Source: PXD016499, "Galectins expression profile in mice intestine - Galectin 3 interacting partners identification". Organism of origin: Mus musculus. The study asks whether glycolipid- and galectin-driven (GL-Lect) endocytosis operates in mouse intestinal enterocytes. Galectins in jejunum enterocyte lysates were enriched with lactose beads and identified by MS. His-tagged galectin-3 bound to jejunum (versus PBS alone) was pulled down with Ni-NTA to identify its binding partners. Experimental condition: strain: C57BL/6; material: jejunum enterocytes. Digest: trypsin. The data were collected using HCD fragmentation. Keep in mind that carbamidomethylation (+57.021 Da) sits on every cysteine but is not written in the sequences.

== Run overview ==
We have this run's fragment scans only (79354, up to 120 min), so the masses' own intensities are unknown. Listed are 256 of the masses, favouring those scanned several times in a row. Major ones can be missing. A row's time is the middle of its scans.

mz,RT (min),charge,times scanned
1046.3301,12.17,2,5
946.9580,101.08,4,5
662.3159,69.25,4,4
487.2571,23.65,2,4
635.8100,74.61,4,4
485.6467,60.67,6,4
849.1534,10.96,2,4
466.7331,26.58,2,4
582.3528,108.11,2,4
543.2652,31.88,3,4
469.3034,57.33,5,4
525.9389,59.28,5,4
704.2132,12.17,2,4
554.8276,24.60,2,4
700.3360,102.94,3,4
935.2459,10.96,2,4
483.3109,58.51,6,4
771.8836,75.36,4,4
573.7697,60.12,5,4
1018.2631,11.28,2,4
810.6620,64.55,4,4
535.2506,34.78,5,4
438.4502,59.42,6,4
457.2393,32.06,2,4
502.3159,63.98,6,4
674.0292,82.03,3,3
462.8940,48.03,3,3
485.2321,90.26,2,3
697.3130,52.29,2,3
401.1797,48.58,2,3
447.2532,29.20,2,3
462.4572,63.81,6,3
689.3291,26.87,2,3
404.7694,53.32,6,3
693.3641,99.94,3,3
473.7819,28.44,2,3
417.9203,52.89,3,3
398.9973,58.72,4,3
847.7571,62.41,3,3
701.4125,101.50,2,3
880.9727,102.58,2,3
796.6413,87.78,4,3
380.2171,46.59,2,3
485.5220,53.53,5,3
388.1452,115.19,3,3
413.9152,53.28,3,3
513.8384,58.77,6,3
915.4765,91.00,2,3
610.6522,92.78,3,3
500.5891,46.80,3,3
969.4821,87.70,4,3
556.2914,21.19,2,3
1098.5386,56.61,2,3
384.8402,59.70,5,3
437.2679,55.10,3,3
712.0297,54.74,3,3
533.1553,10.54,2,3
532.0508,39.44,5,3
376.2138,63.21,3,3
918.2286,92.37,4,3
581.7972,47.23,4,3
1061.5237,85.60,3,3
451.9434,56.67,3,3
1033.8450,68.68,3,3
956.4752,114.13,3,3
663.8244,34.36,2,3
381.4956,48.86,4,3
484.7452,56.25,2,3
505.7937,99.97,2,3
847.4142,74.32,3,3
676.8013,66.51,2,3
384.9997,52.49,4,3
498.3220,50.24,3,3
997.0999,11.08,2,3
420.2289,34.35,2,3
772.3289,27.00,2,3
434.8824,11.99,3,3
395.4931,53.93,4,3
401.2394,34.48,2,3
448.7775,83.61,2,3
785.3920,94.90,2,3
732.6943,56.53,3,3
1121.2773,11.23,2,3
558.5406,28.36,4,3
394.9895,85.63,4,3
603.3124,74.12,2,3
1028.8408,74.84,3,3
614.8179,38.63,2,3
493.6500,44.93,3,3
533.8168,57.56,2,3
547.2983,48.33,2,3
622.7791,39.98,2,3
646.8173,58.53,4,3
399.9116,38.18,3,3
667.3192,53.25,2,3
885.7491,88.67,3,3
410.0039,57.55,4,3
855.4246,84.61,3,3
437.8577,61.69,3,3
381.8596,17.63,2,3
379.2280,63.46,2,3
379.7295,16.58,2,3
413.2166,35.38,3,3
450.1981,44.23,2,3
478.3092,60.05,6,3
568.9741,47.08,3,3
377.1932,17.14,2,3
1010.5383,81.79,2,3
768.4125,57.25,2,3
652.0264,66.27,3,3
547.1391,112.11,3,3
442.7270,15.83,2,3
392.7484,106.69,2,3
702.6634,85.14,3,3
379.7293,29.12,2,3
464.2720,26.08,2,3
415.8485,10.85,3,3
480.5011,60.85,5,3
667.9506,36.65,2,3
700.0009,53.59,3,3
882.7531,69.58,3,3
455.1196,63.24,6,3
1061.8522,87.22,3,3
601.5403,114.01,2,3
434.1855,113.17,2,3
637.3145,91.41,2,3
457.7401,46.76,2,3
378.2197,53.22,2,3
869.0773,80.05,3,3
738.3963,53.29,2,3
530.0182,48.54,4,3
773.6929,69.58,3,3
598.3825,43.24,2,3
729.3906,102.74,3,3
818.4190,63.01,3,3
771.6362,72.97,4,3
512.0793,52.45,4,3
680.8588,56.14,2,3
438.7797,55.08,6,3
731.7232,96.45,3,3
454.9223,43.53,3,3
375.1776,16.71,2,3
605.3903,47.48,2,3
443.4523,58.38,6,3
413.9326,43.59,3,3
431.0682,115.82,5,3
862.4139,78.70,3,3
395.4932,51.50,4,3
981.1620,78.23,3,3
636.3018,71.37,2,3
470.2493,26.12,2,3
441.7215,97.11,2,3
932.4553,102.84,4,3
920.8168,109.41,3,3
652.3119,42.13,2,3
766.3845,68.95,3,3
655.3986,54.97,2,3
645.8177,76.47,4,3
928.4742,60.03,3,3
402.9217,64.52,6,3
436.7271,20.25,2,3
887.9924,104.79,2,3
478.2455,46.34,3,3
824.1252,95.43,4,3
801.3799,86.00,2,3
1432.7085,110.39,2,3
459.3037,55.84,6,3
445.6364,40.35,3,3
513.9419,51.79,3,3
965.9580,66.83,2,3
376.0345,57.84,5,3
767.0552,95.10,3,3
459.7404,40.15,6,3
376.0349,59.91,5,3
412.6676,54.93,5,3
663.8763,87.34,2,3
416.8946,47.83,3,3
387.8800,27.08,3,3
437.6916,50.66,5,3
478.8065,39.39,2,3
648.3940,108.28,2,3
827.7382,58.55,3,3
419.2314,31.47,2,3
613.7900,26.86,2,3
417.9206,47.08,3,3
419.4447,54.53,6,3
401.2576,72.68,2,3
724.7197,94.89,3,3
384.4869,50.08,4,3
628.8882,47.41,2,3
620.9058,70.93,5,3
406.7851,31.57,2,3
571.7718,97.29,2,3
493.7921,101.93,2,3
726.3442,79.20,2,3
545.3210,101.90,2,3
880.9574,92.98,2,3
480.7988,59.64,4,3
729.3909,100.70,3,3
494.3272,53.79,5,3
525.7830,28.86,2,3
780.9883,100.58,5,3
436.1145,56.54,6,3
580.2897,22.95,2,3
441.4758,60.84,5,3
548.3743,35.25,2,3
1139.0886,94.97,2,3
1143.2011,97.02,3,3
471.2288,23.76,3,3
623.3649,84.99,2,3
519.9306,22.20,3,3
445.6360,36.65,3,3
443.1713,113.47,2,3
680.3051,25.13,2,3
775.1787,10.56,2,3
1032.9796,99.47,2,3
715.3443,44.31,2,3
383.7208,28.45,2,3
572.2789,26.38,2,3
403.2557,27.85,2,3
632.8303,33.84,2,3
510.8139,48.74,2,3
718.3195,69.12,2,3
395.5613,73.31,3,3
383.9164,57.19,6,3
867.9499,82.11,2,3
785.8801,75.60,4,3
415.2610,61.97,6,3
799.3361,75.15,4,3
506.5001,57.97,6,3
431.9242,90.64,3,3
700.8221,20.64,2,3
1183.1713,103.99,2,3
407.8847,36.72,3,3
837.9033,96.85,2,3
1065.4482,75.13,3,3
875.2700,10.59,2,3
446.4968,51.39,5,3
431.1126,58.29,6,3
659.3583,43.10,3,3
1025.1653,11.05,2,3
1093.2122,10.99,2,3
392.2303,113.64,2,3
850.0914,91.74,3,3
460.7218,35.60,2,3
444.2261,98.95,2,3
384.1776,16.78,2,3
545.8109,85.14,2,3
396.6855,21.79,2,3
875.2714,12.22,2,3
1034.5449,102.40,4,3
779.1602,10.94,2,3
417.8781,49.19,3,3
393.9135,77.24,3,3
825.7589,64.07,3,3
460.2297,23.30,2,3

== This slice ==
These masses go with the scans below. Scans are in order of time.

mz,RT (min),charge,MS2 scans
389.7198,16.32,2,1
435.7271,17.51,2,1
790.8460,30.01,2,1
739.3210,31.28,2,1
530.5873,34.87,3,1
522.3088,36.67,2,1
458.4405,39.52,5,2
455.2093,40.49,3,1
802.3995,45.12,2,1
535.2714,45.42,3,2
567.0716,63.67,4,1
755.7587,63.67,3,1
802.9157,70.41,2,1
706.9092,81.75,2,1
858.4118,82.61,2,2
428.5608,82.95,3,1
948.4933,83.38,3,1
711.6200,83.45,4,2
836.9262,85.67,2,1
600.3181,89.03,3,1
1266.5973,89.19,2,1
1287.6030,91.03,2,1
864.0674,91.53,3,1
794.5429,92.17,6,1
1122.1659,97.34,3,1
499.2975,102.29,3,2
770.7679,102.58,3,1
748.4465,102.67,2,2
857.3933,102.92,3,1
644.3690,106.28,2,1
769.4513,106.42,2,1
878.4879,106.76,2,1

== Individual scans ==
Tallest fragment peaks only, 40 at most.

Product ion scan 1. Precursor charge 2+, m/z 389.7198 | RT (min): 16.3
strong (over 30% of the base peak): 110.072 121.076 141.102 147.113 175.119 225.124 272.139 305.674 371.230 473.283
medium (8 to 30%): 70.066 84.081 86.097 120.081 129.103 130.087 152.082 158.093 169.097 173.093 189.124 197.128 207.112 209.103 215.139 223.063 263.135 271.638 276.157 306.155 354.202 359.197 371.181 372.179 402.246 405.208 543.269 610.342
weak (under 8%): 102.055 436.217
Annotation: 70.066 (a1), 110.072 (imm H), 141.102 (a2), 158.093 (y1-17), 169.097 (b2), 175.119 (y1), 209.103 (int AH), 305.674 (y6^2), 306.155 (b3), 402.246 (y4), 473.283 (y5), 610.342 (y6)
ID: [Delta:H(2)C(2)]-AAHAAGVR - about even, 60%

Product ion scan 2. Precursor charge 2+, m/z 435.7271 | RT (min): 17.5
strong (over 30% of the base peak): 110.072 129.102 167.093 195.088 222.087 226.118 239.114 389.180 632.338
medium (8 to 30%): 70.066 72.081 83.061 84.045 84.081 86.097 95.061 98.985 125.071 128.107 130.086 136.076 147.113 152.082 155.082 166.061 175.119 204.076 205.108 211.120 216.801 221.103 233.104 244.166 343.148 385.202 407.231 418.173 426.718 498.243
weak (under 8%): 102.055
Annotation: 70.066 (imm P), 84.045 (imm Q-17), 84.081 (imm K-17), 110.072 (imm H), 129.102 (y1-18), 130.086 (y1-17), 136.076 (imm Y), 147.113 (y1), 211.120 (a2), 221.103 (b2-18), 226.118 (int PQ), 239.114 (b2), 244.166 (y2), 385.202 (y6^2), 389.180 (int PQY), 407.231 (y3), 426.718 (prec-18^2), 632.338 (y5)
ID: THPQYPK - highly likely, 95%

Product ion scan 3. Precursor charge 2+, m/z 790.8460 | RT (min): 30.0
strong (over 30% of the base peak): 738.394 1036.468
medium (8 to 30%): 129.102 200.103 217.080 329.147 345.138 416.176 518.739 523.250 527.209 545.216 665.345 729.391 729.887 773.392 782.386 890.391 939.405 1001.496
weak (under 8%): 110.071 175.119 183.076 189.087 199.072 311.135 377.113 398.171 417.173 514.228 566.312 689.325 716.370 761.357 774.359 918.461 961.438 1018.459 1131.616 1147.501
Annotation: 110.071 (imm H), 189.087 (a2), 199.072 (b2-18), 200.103 (int QA), 217.080 (b2), 311.135 (int EQA-18), 329.147 (int EQA), 345.138 (b3), 398.171 (b4-18), 416.176 (b4), 514.228 (y5), 518.739 (y11^2), 523.250 (int PPAAAD), 527.209 (b5-18), 545.216 (b5), 939.405 (y10), 1018.459 (y11-18), 1036.468 (y11), 1147.501 (y12-18)
ID: SEQAEPPAAADTHEAG - highly likely, 90%

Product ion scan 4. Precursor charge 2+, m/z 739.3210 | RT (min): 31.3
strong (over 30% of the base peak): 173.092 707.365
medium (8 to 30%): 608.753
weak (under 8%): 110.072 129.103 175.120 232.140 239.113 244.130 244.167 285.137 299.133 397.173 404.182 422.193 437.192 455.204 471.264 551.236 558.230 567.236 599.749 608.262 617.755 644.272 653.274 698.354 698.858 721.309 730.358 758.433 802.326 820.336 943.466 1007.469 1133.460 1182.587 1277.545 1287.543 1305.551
Annotation: 110.072 (imm H), 173.092 (y2), 244.130 (y3), 422.193 (int FHH), 551.236 (b4), 558.230 (b10-18^2), 567.236 (b10^2), 608.262 (b5), 608.753 (b11-18^2), 617.755 (b11^2), 644.272 (b12-18^2), 653.274 (b12^2), 802.326 (b7-18), 820.336 (b7), 1133.460 (b10), 1277.545 (a12), 1287.543 (b12-18), 1305.551 (b12)
ID: EFHHGPDPTDTAPG - highly likely, 90%

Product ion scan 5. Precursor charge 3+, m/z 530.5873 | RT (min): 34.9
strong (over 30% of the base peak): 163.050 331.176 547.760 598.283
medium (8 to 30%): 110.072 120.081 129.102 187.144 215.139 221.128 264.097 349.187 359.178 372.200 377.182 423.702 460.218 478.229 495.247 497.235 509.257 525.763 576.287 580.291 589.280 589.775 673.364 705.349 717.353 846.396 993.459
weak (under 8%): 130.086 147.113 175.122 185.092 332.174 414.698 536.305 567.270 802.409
Annotation: nothing assigned
ID: no reliable match

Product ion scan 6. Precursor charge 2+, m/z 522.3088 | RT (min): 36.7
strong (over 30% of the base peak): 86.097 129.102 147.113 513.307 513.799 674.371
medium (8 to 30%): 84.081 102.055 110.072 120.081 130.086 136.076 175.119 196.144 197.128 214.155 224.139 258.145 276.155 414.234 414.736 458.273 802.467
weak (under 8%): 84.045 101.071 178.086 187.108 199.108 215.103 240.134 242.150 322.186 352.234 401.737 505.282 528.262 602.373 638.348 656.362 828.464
Annotation: 84.045 (imm E-18), 84.081 (imm K-17), 86.097 (imm L/I), 101.071 (a1), 102.055 (imm E), 129.102 (y1-18), 130.086 (y1-17), 147.113 (y1), 199.108 (int PT), 214.155 (a2), 224.139 (b2-18), 242.150 (b2), 258.145 (y2-18), 276.155 (y2), 352.234 (b3-18), 401.737 (y7^2), 414.234 (int KPTS), 513.307 (prec-18^2), 513.799 (prec-17^2), 638.348 (b6-17), 656.362 (y6-18), 674.371 (y6), 802.467 (y7)
ID: QLKPTSIEK - almost certain, 99%

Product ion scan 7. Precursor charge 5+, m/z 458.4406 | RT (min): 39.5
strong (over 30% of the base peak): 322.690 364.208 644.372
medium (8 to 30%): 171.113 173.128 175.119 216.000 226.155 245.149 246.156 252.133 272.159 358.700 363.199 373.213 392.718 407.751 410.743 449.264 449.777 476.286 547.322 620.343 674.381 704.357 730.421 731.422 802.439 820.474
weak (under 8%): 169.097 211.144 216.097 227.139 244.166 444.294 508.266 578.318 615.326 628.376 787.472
Annotation: nothing assigned
ID: no reliable match

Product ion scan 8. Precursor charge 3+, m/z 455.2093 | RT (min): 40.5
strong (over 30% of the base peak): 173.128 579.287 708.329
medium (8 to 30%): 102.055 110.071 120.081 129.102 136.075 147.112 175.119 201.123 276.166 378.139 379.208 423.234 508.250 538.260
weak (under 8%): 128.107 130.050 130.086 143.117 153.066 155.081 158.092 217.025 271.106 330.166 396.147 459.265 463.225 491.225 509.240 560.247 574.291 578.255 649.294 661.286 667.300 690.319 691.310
Annotation: 102.055 (a1), 110.071 (imm H), 120.081 (imm F), 158.092 (y1-17), 175.119 (y1), 276.166 (y2), 378.139 (b3-18), 396.147 (b3), 423.234 (y3), 491.225 (b4-18), 509.240 (b4), 538.260 (y4), 578.255 (b5-18), 649.294 (y5-18), 667.300 (y5)
ID: EEHLSTEDFTR - almost certain, 99%

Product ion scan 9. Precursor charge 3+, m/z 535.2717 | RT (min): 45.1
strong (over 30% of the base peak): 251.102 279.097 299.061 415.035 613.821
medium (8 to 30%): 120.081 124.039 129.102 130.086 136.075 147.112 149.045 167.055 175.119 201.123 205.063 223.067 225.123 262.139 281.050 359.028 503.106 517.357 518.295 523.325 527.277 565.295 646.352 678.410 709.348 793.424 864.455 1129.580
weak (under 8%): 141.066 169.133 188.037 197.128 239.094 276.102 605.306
Annotation: 129.102 (y1-18), 130.086 (y1-17), 136.075 (imm Y), 147.112 (y1), 251.102 (a2), 262.139 (y2), 279.097 (b2), 518.295 (y4), 565.295 (y10^2), 605.306 (y11-17^2), 613.821 (y11^2), 1129.580 (y10)
ID: DYVPPTANLDQKDK - highly likely, 90%

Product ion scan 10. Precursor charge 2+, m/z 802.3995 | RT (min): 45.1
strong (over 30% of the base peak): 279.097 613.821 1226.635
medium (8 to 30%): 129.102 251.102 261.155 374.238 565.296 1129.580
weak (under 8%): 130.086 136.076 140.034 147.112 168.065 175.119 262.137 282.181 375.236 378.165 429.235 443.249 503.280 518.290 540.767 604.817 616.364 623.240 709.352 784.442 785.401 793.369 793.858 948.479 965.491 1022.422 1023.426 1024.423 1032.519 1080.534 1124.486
The same neutral mass as scan 9, at another charge and at about the same time. The peaks in common include scan 9's b2, y1, y2, y4, y10, y10^2 and y11^2.
Annotation: 129.102 (y1-18), 130.086 (y1-17), 136.076 (imm Y), 147.112 (y1), 251.102 (a2), 262.137 (y2), 279.097 (b2), 378.165 (b3), 518.290 (y4), 565.296 (y10^2), 604.817 (y11-18^2), 613.821 (y11^2), 1032.519 (y9), 1129.580 (y10), 1226.635 (y11)
ID: DYVPPTANLDQKDK - almost certain, 99%

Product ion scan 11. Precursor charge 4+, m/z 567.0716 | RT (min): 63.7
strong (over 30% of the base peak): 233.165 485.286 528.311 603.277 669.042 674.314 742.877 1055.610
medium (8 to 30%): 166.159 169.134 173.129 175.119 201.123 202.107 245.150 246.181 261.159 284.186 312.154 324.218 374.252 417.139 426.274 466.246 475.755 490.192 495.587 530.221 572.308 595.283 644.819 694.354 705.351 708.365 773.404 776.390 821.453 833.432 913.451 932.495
Annotation: 233.165 (a2), 246.181 (y2), 261.159 (b2), 528.311 (y9^2), 669.042 (y18^3), 1055.610 (y9)
ID: FILGAHSINKEPEQQILTVK - about even, 60%

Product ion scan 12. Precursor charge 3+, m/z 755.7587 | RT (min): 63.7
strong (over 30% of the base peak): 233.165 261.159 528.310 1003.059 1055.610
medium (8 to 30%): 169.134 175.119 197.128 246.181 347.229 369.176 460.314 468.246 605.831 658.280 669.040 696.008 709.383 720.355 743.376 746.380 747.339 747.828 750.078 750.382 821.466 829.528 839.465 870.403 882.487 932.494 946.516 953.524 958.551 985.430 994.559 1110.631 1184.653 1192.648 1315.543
Annotation: 233.165 (a2), 246.181 (y2), 261.159 (b2), 347.229 (y3), 460.314 (y4), 528.310 (y9^2), 605.831 (b11^2), 669.040 (y18^3), 709.383 (int PEQQIL), 750.078 (prec-17^3), 821.466 (b8-18), 882.487 (y15^2), 946.516 (y17^2), 953.524 (b9), 958.551 (y8), 1003.059 (y18^2), 1055.610 (y9), 1184.653 (y10), 1192.648 (b11-18)
ID: FILGAHSINKEPEQQILTVK - almost certain, 99%

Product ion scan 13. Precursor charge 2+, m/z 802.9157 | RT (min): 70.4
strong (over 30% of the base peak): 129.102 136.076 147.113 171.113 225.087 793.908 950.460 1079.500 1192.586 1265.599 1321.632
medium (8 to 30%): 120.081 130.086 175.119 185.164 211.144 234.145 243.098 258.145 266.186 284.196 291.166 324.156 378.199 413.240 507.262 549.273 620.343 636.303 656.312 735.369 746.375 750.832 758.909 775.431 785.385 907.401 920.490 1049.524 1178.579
Annotation: 129.102 (y1-18), 130.086 (y1-17), 147.113 (y1), 258.145 (y2-18), 266.186 (b2-18), 284.196 (b2), 413.240 (b3), 549.273 (y4), 636.303 (y5), 735.369 (y6), 793.908 (prec-18^2), 950.460 (y8), 1079.500 (y9), 1192.586 (y10), 1321.632 (y11)
ID: [Acetyl]-LKELESQVSCLEK - more likely than not, 80%; or LK[Acetyl]ELESQVSCLEK - less likely, 10%
The peaks do not settle the modification site.

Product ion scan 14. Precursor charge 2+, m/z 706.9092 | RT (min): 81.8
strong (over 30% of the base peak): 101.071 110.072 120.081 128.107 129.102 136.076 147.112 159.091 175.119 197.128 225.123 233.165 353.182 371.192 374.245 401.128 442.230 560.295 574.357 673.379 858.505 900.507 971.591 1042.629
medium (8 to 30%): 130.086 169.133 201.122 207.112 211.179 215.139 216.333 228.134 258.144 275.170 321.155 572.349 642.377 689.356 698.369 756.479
Annotation: 101.071 (imm Q), 128.107 (a1), 129.102 (y1-18), 130.086 (y1-17), 147.112 (y1), 201.122 (int TV), 215.139 (a2), 225.123 (b2-18), 228.134 (int NI), 258.144 (y2-17), 275.170 (y2), 353.182 (b3-18), 371.192 (b3), 374.245 (y3), 442.230 (b4), 574.357 (y5), 858.505 (y8), 971.591 (y9), 1042.629 (y10)
ID: [Acetyl]-LSQALGNITVVQK - highly likely, 90%

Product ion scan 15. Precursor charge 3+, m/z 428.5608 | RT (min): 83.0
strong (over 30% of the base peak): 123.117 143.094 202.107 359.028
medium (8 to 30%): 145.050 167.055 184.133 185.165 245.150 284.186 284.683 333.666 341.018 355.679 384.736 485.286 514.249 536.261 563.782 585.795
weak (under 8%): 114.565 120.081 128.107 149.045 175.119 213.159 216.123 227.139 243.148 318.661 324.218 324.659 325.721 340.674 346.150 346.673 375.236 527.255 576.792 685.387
Annotation: 120.081 (imm F), 175.119 (y1), 185.165 (a2), 213.159 (b2), 375.236 (y3), 527.255 (y9-18^2), 536.261 (y9^2), 576.792 (y10-18^2), 585.795 (y10^2)
ID: IVFVDPSLTVR plus a calcium ion in place of two protons (+37.947 Da), site not determined - about even, 40%

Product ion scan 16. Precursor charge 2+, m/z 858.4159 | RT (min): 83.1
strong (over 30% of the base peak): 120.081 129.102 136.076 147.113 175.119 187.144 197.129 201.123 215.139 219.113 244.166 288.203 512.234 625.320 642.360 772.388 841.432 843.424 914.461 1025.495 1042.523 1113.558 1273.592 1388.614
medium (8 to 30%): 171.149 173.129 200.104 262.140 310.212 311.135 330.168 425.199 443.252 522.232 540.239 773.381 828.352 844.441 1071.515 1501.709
Annotation: 120.081 (imm F), 129.102 (y1-18), 136.076 (imm Y), 147.113 (y1), 173.129 (int IS-28), 187.144 (a2), 197.129 (b2-18), 200.104 (int AQ), 201.123 (int IS), 215.139 (b2), 219.113 (int AF), 262.140 (y2), 310.212 (b3-18), 330.168 (int TLD), 425.199 (y3), 443.252 (b4), 512.234 (y4), 625.320 (y5), 772.388 (y6), 843.424 (y7), 914.461 (y8), 1025.495 (y9-17), 1042.523 (y9), 1113.558 (y10), 1273.592 (y11), 1388.614 (y12), 1501.709 (y13)
ID: ITLDCAQAAFISYDK - almost certain, 99%

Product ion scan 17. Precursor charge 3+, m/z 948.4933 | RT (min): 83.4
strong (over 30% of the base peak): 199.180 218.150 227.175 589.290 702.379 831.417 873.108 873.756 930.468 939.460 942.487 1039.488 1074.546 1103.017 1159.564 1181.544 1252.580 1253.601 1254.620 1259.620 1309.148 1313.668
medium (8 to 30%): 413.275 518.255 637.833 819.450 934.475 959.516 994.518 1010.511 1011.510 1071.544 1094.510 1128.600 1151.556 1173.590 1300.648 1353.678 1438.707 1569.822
Annotation: 199.180 (a2), 218.150 (y2), 227.175 (b2), 413.275 (b4), 518.255 (y5), 589.290 (y6), 637.833 (y12^2), 702.379 (y7), 831.417 (y8), 873.108 (y24^3), 934.475 (b17-17^2), 942.487 (prec-18^3), 959.516 (y9), 1071.544 (b19^2), 1074.546 (y10), 1094.510 (y20-17^2), 1103.017 (y20^2), 1159.564 (y21^2), 1173.590 (y11), 1259.620 (y23^2), 1300.648 (y24-17^2), 1309.148 (y24^2), 1313.668 (b24^2), 1569.822 (b14)
ID: ILVSLLQASRDEEDTVDKELAGQDAK - almost certain, 99%

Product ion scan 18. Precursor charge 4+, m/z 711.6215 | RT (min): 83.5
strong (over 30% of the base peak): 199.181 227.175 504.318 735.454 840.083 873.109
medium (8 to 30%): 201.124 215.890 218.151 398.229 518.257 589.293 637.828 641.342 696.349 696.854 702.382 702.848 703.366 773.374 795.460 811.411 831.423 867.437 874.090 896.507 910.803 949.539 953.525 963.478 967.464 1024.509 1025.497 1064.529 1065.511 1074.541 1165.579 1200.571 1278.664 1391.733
Same neutral mass as scan 17, at another charge and at about the same time. The peaks in common include that scan's y2, y5, y6, y7, y8, y10, y12^2 and y24^3.
Annotation: 199.181 (a2), 201.124 (y2-17), 218.151 (y2), 227.175 (b2), 518.257 (y5), 589.293 (y6), 637.828 (y12^2), 702.382 (y7), 773.374 (y21^3), 831.423 (y8), 840.083 (y23^3), 873.109 (y24^3), 910.803 (y25^3), 1074.541 (y10)
ID: ILVSLLQASRDEEDTVDKELAGQDAK - highly likely, 90%

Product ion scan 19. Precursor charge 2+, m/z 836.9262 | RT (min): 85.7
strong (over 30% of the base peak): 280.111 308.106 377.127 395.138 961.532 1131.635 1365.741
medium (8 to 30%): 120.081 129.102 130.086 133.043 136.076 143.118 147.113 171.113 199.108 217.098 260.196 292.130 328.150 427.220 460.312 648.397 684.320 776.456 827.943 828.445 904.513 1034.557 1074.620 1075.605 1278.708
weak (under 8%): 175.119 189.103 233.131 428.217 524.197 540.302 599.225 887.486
Annotation: 120.081 (imm F), 129.102 (y1-18), 130.086 (y1-17), 133.043 (a1), 143.118 (int GI-28), 147.113 (y1), 171.113 (int GI), 260.196 (y2), 280.111 (a2), 292.130 (int SFG), 308.106 (b2), 377.127 (b3-18), 395.138 (b3), 460.312 (y4), 524.197 (b4-18), 599.225 (b5), 648.397 (y6), 776.456 (y8), 887.486 (y9-17), 904.513 (y9), 961.532 (y10), 1074.620 (y11), 1131.635 (y12), 1278.708 (y13), 1365.741 (y14)
ID: CFSFGIGQGASTSLIK - highly likely, 90%

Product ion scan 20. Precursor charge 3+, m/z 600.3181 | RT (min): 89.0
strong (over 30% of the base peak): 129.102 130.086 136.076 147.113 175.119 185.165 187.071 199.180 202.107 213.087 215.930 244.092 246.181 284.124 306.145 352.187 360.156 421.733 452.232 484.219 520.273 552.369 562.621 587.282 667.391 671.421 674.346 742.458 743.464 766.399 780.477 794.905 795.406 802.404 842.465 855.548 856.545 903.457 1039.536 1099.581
Annotation: 129.102 (y1-18), 130.086 (y1-17), 136.076 (imm Y), 147.113 (y1), 246.181 (y2), 360.156 (int PDF), 452.232 (y7^2), 562.621 (y14^3), 587.282 (int PDFIN), 766.399 (y6), 794.905 (y13^2), 795.406 (y13^2 13C), 903.457 (y7), 1099.581 (y9)
ID: LPDFINPVHYDLEVK - highly likely, 90%

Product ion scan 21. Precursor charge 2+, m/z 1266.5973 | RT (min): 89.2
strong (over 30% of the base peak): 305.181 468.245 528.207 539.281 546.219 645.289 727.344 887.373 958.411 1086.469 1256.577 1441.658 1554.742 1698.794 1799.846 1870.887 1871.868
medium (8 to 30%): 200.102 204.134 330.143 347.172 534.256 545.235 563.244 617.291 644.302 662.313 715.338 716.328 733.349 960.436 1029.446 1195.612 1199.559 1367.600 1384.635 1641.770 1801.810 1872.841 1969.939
Annotation: 200.102 (b2), 204.134 (y2), 305.181 (y3), 330.143 (b3-17), 347.172 (b3), 468.245 (y4), 539.281 (y5), 545.235 (b5-18), 546.219 (b5-17), 563.244 (b5), 644.302 (b6-18), 645.289 (b6-17), 662.313 (b6), 715.338 (b7-18), 716.328 (b7-17), 727.344 (y7), 733.349 (b7), 887.373 (y8), 958.411 (y9), 960.436 (b10-18), 1029.446 (y10), 1086.469 (y11), 1199.559 (y12), 1256.577 (y13), 1367.600 (y14-17), 1384.635 (y14), 1441.658 (y15), 1554.742 (y16), 1641.770 (y17), 1698.794 (y18), 1799.846 (y19), 1870.887 (y20), 1969.939 (y21)
ID: QAFTDVATGSLGQGLGAACGMAYTGK - almost certain, 99%

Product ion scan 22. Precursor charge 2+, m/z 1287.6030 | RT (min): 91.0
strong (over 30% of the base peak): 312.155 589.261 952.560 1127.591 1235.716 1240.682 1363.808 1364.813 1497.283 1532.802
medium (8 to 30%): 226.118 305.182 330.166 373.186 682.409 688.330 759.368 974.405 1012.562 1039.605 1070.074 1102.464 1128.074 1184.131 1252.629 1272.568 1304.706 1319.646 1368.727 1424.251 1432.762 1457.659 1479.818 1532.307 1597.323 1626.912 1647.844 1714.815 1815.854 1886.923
Annotation: 226.118 (b2), 305.182 (y3), 373.186 (b3), 589.261 (b5), 688.330 (b6), 759.368 (b7), 974.405 (y9), 1102.464 (y11), 1272.568 (y13), 1457.659 (y15)
ID: [Delta:H(2)C(2)]-QAFTDVATGSLGQGLGAACGM[Oxidation]AYTGK - about even, 40%

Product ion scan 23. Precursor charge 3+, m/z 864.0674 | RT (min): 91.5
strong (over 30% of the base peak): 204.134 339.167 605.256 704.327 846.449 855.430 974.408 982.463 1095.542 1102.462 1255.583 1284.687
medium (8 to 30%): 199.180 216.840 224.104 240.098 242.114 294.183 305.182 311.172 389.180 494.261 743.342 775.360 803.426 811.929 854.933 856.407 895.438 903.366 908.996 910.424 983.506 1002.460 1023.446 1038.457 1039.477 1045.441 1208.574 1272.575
Annotation: 204.134 (y2), 224.104 (b2-18), 242.114 (b2), 305.182 (y3), 389.180 (b3), 605.256 (b5), 704.327 (b6), 743.342 (y7), 775.360 (b7), 903.366 (y8), 974.408 (y9), 1002.460 (b10-18), 1045.441 (y10), 1102.462 (y11), 1208.574 (y13-64), 1272.575 (y13)
ID: [Acetyl]-QAFTDVATGSLGQGLGAACGM[Oxidation]AYTGK - highly likely, 90%

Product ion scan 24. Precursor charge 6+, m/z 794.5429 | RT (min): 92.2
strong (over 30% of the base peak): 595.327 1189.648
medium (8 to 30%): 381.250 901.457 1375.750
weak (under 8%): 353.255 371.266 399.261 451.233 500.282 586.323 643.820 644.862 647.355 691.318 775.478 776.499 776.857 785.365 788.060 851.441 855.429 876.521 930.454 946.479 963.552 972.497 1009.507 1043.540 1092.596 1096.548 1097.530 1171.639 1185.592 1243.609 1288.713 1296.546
Annotation: nothing assigned
ID: unidentified

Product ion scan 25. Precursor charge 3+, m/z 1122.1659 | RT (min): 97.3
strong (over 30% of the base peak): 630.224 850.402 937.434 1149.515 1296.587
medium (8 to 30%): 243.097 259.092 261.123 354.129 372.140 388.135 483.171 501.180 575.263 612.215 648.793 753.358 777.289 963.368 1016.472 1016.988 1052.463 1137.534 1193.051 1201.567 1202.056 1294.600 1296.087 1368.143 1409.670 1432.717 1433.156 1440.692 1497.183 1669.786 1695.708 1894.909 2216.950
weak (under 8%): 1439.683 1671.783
Annotation: 243.097 (b2), 259.092 (int EE), 261.123 (y4-17^2), 354.129 (b3-18), 372.140 (b3), 388.135 (int EEE), 483.171 (b4-18), 501.180 (b4), 575.263 (y11^2), 612.215 (b5-18), 630.224 (b5), 648.793 (y12^2), 753.358 (y7), 777.289 (b6), 850.402 (y8), 937.434 (y9), 963.368 (b7), 1016.472 (y18^2), 1052.463 (y10), 1137.534 (y20^2), 1149.515 (y11), 1193.051 (y21-17^2), 1201.567 (y21^2), 1294.600 (y22^2), 1296.587 (y12), 1368.143 (y23^2), 1409.670 (y13), 1497.183 (y25^2), 1669.786 (y15), 1695.708 (b13), 1894.909 (y17)
ID: [Acetyl]-EAEEEFWQNQHPQPYIFPDSPGGTSFER - highly likely, 90%

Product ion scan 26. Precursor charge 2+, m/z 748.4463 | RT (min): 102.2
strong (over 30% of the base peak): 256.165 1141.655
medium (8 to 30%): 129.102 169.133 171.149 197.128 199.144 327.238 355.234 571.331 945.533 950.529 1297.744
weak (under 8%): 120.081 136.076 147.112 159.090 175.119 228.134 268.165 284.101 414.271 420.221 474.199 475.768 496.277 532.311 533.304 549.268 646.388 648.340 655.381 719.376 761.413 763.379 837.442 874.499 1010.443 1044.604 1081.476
Annotation: 169.133 (int VP-28), 171.149 (a2), 175.119 (y1), 197.128 (int VP), 199.144 (b2), 256.165 (b3), 268.165 (int PVA), 327.238 (a4), 355.234 (b4), 420.221 (y4), 496.277 (int PVALD), 533.304 (y5), 571.331 (y11^2), 646.388 (y6), 761.413 (y7), 874.499 (y8), 945.533 (y9), 1044.604 (y10), 1141.655 (y11), 1297.744 (y13)
ID: VVGVPVALDLITSGR - almost certain, 99%

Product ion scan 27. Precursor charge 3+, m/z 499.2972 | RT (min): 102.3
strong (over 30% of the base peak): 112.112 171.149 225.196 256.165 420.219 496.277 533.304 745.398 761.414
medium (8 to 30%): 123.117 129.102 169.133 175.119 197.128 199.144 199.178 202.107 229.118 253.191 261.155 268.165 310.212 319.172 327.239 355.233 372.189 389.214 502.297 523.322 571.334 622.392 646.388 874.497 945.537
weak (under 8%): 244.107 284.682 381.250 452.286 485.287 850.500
Same neutral mass as scan 26, at another charge and at about the same time. The peaks in common include scan 26's y1, y4, y5, y6, y7, y8, y9 and y11^2.
Annotation: 169.133 (int VP-28), 171.149 (a2), 175.119 (y1), 197.128 (int VP), 199.144 (b2), 229.118 (int LD), 256.165 (b3), 268.165 (int PVA), 319.172 (y3), 327.239 (a4), 355.233 (b4), 381.250 (int PVAL), 420.219 (y4), 452.286 (b5), 496.277 (int PVALD), 533.304 (y5), 571.334 (y11^2), 622.392 (b7), 646.388 (y6), 761.414 (y7), 850.500 (b9), 874.497 (y8), 945.537 (y9)
ID: VVGVPVALDLITSGR - highly likely, 90%

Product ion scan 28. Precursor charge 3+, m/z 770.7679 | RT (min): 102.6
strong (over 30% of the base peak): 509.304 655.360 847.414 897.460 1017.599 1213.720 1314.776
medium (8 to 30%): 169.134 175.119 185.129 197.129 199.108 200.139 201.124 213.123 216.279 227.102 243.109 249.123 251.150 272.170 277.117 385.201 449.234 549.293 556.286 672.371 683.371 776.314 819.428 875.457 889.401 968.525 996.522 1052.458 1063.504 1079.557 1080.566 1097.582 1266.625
Annotation: 169.134 (int PV-28), 197.129 (int PV), 199.108 (int TP), 201.124 (y4-17^2), 227.102 (int PE), 243.109 (int NQ), 249.123 (int FT), 251.150 (b2), 385.201 (b7^2), 449.234 (b8^2), 509.304 (y9^2), 549.293 (b10^2), 556.286 (b5), 655.360 (b6), 897.460 (b8), 996.522 (b9), 1017.599 (y9), 1079.557 (b10-18), 1080.566 (b10-17), 1097.582 (b10), 1213.720 (y11), 1314.776 (y12)
ID: IHGFTVNQVTPVPELFLTAVK - highly likely, 90%

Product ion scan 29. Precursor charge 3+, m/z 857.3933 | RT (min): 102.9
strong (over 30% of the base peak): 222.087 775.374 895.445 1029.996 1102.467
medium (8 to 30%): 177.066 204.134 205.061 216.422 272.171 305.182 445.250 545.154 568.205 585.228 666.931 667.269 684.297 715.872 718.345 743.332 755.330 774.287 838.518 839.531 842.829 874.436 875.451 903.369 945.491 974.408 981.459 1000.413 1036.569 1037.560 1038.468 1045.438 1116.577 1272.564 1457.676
Annotation: 204.134 (y2), 305.182 (y3), 568.205 (b5-17), 585.228 (b5), 667.269 (b6-17), 684.297 (b6), 743.332 (y7), 755.330 (b7), 903.369 (y8), 974.408 (y9), 1038.468 (y11-64), 1045.438 (y10), 1102.467 (y11), 1272.564 (y13)
ID: QAFTDVATGSLGQGLGAACGM[Oxidation]AYTGK + a sodium ion in place of a proton (+21.982 Da) (site open) - about even, 40%

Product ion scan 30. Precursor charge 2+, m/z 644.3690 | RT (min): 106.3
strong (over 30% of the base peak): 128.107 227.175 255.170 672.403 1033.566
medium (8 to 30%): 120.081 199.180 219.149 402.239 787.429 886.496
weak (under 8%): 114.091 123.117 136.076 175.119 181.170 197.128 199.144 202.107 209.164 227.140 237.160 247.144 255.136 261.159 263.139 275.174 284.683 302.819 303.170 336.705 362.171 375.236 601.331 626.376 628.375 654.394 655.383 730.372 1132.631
Annotation: 120.081 (imm F), 128.107 (a1), 175.119 (y1), 219.149 (int VF-28), 227.175 (a2), 237.160 (b2-18), 247.144 (int VF), 255.170 (b2), 336.705 (y6^2), 362.171 (int FVD), 375.236 (y3), 402.239 (b3), 654.394 (y6-18), 655.383 (y6-17), 672.403 (y6), 787.429 (y7), 886.496 (y8), 1033.566 (y9), 1132.631 (y10)
ID: [Acetyl]-IVFVDPSLTVR - highly likely, 85%

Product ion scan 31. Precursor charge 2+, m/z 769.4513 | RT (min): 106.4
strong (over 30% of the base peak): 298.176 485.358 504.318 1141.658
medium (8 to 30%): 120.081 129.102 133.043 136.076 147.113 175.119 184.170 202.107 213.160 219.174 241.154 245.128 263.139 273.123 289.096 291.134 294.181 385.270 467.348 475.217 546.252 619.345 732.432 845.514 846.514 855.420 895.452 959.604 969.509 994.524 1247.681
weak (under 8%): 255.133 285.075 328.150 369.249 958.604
Annotation: 175.119 (y1), 213.160 (a2), 241.154 (b2), 298.176 (b3), 1141.658 (y11)
ID: [Acetyl]-VVGVPVALDLITSGR - about even, 40%

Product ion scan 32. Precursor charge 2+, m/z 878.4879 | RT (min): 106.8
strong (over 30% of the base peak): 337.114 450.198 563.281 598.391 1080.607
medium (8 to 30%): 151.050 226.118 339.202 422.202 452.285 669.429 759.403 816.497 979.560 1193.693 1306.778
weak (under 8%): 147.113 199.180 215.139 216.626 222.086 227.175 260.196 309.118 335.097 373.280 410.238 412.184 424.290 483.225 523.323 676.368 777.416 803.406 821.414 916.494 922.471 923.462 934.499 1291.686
Annotation: nothing assigned
ID: not identified

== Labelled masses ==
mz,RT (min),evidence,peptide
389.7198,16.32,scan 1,[Delta:H(2)C(2)]-AAHAAGVR (uncertain)
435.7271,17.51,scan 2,THPQYPK
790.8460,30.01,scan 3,SEQAEPPAAADTHEAG
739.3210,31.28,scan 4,EFHHGPDPTDTAPG
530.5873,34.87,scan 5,no label
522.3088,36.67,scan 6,QLKPTSIEK
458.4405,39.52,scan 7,no label
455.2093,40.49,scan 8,EEHLSTEDFTR
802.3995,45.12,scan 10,DYVPPTANLDQKDK
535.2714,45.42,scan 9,DYVPPTANLDQKDK
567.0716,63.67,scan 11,FILGAHSINKEPEQQILTVK (uncertain)
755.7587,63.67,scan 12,FILGAHSINKEPEQQILTVK
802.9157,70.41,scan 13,[Acetyl]-LKELESQVSCLEK (site uncertain)
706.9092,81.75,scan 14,[Acetyl]-LSQALGNITVVQK
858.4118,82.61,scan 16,ITLDCAQAAFISYDK
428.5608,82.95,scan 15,"IVFVDPSLTVR and a calcium ion in place of two protons (+37.947 Da), position not fixed by the fragments (only a guess)"
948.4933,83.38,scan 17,ILVSLLQASRDEEDTVDKELAGQDAK
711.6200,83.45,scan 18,ILVSLLQASRDEEDTVDKELAGQDAK
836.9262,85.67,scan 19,CFSFGIGQGASTSLIK
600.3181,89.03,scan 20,LPDFINPVHYDLEVK
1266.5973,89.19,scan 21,QAFTDVATGSLGQGLGAACGMAYTGK
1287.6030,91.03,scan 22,[Delta:H(2)C(2)]-QAFTDVATGSLGQGLGAACGM[Oxidation]AYTGK (only a guess)
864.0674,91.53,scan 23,[Acetyl]-QAFTDVATGSLGQGLGAACGM[Oxidation]AYTGK
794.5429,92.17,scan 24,no label
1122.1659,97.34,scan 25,[Acetyl]-EAEEEFWQNQHPQPYIFPDSPGGTSFER
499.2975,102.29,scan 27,VVGVPVALDLITSGR
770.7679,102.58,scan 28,IHGFTVNQVTPVPELFLTAVK
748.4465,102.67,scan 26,VVGVPVALDLITSGR
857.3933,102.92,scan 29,"QAFTDVATGSLGQGLGAACGM[Oxidation]AYTGK, carrying a sodium ion in place of a proton (+21.982 Da) at an undetermined site (only a guess)"
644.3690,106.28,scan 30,[Acetyl]-IVFVDPSLTVR
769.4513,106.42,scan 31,[Acetyl]-VVGVPVALDLITSGR (only a guess)
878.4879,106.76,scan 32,no label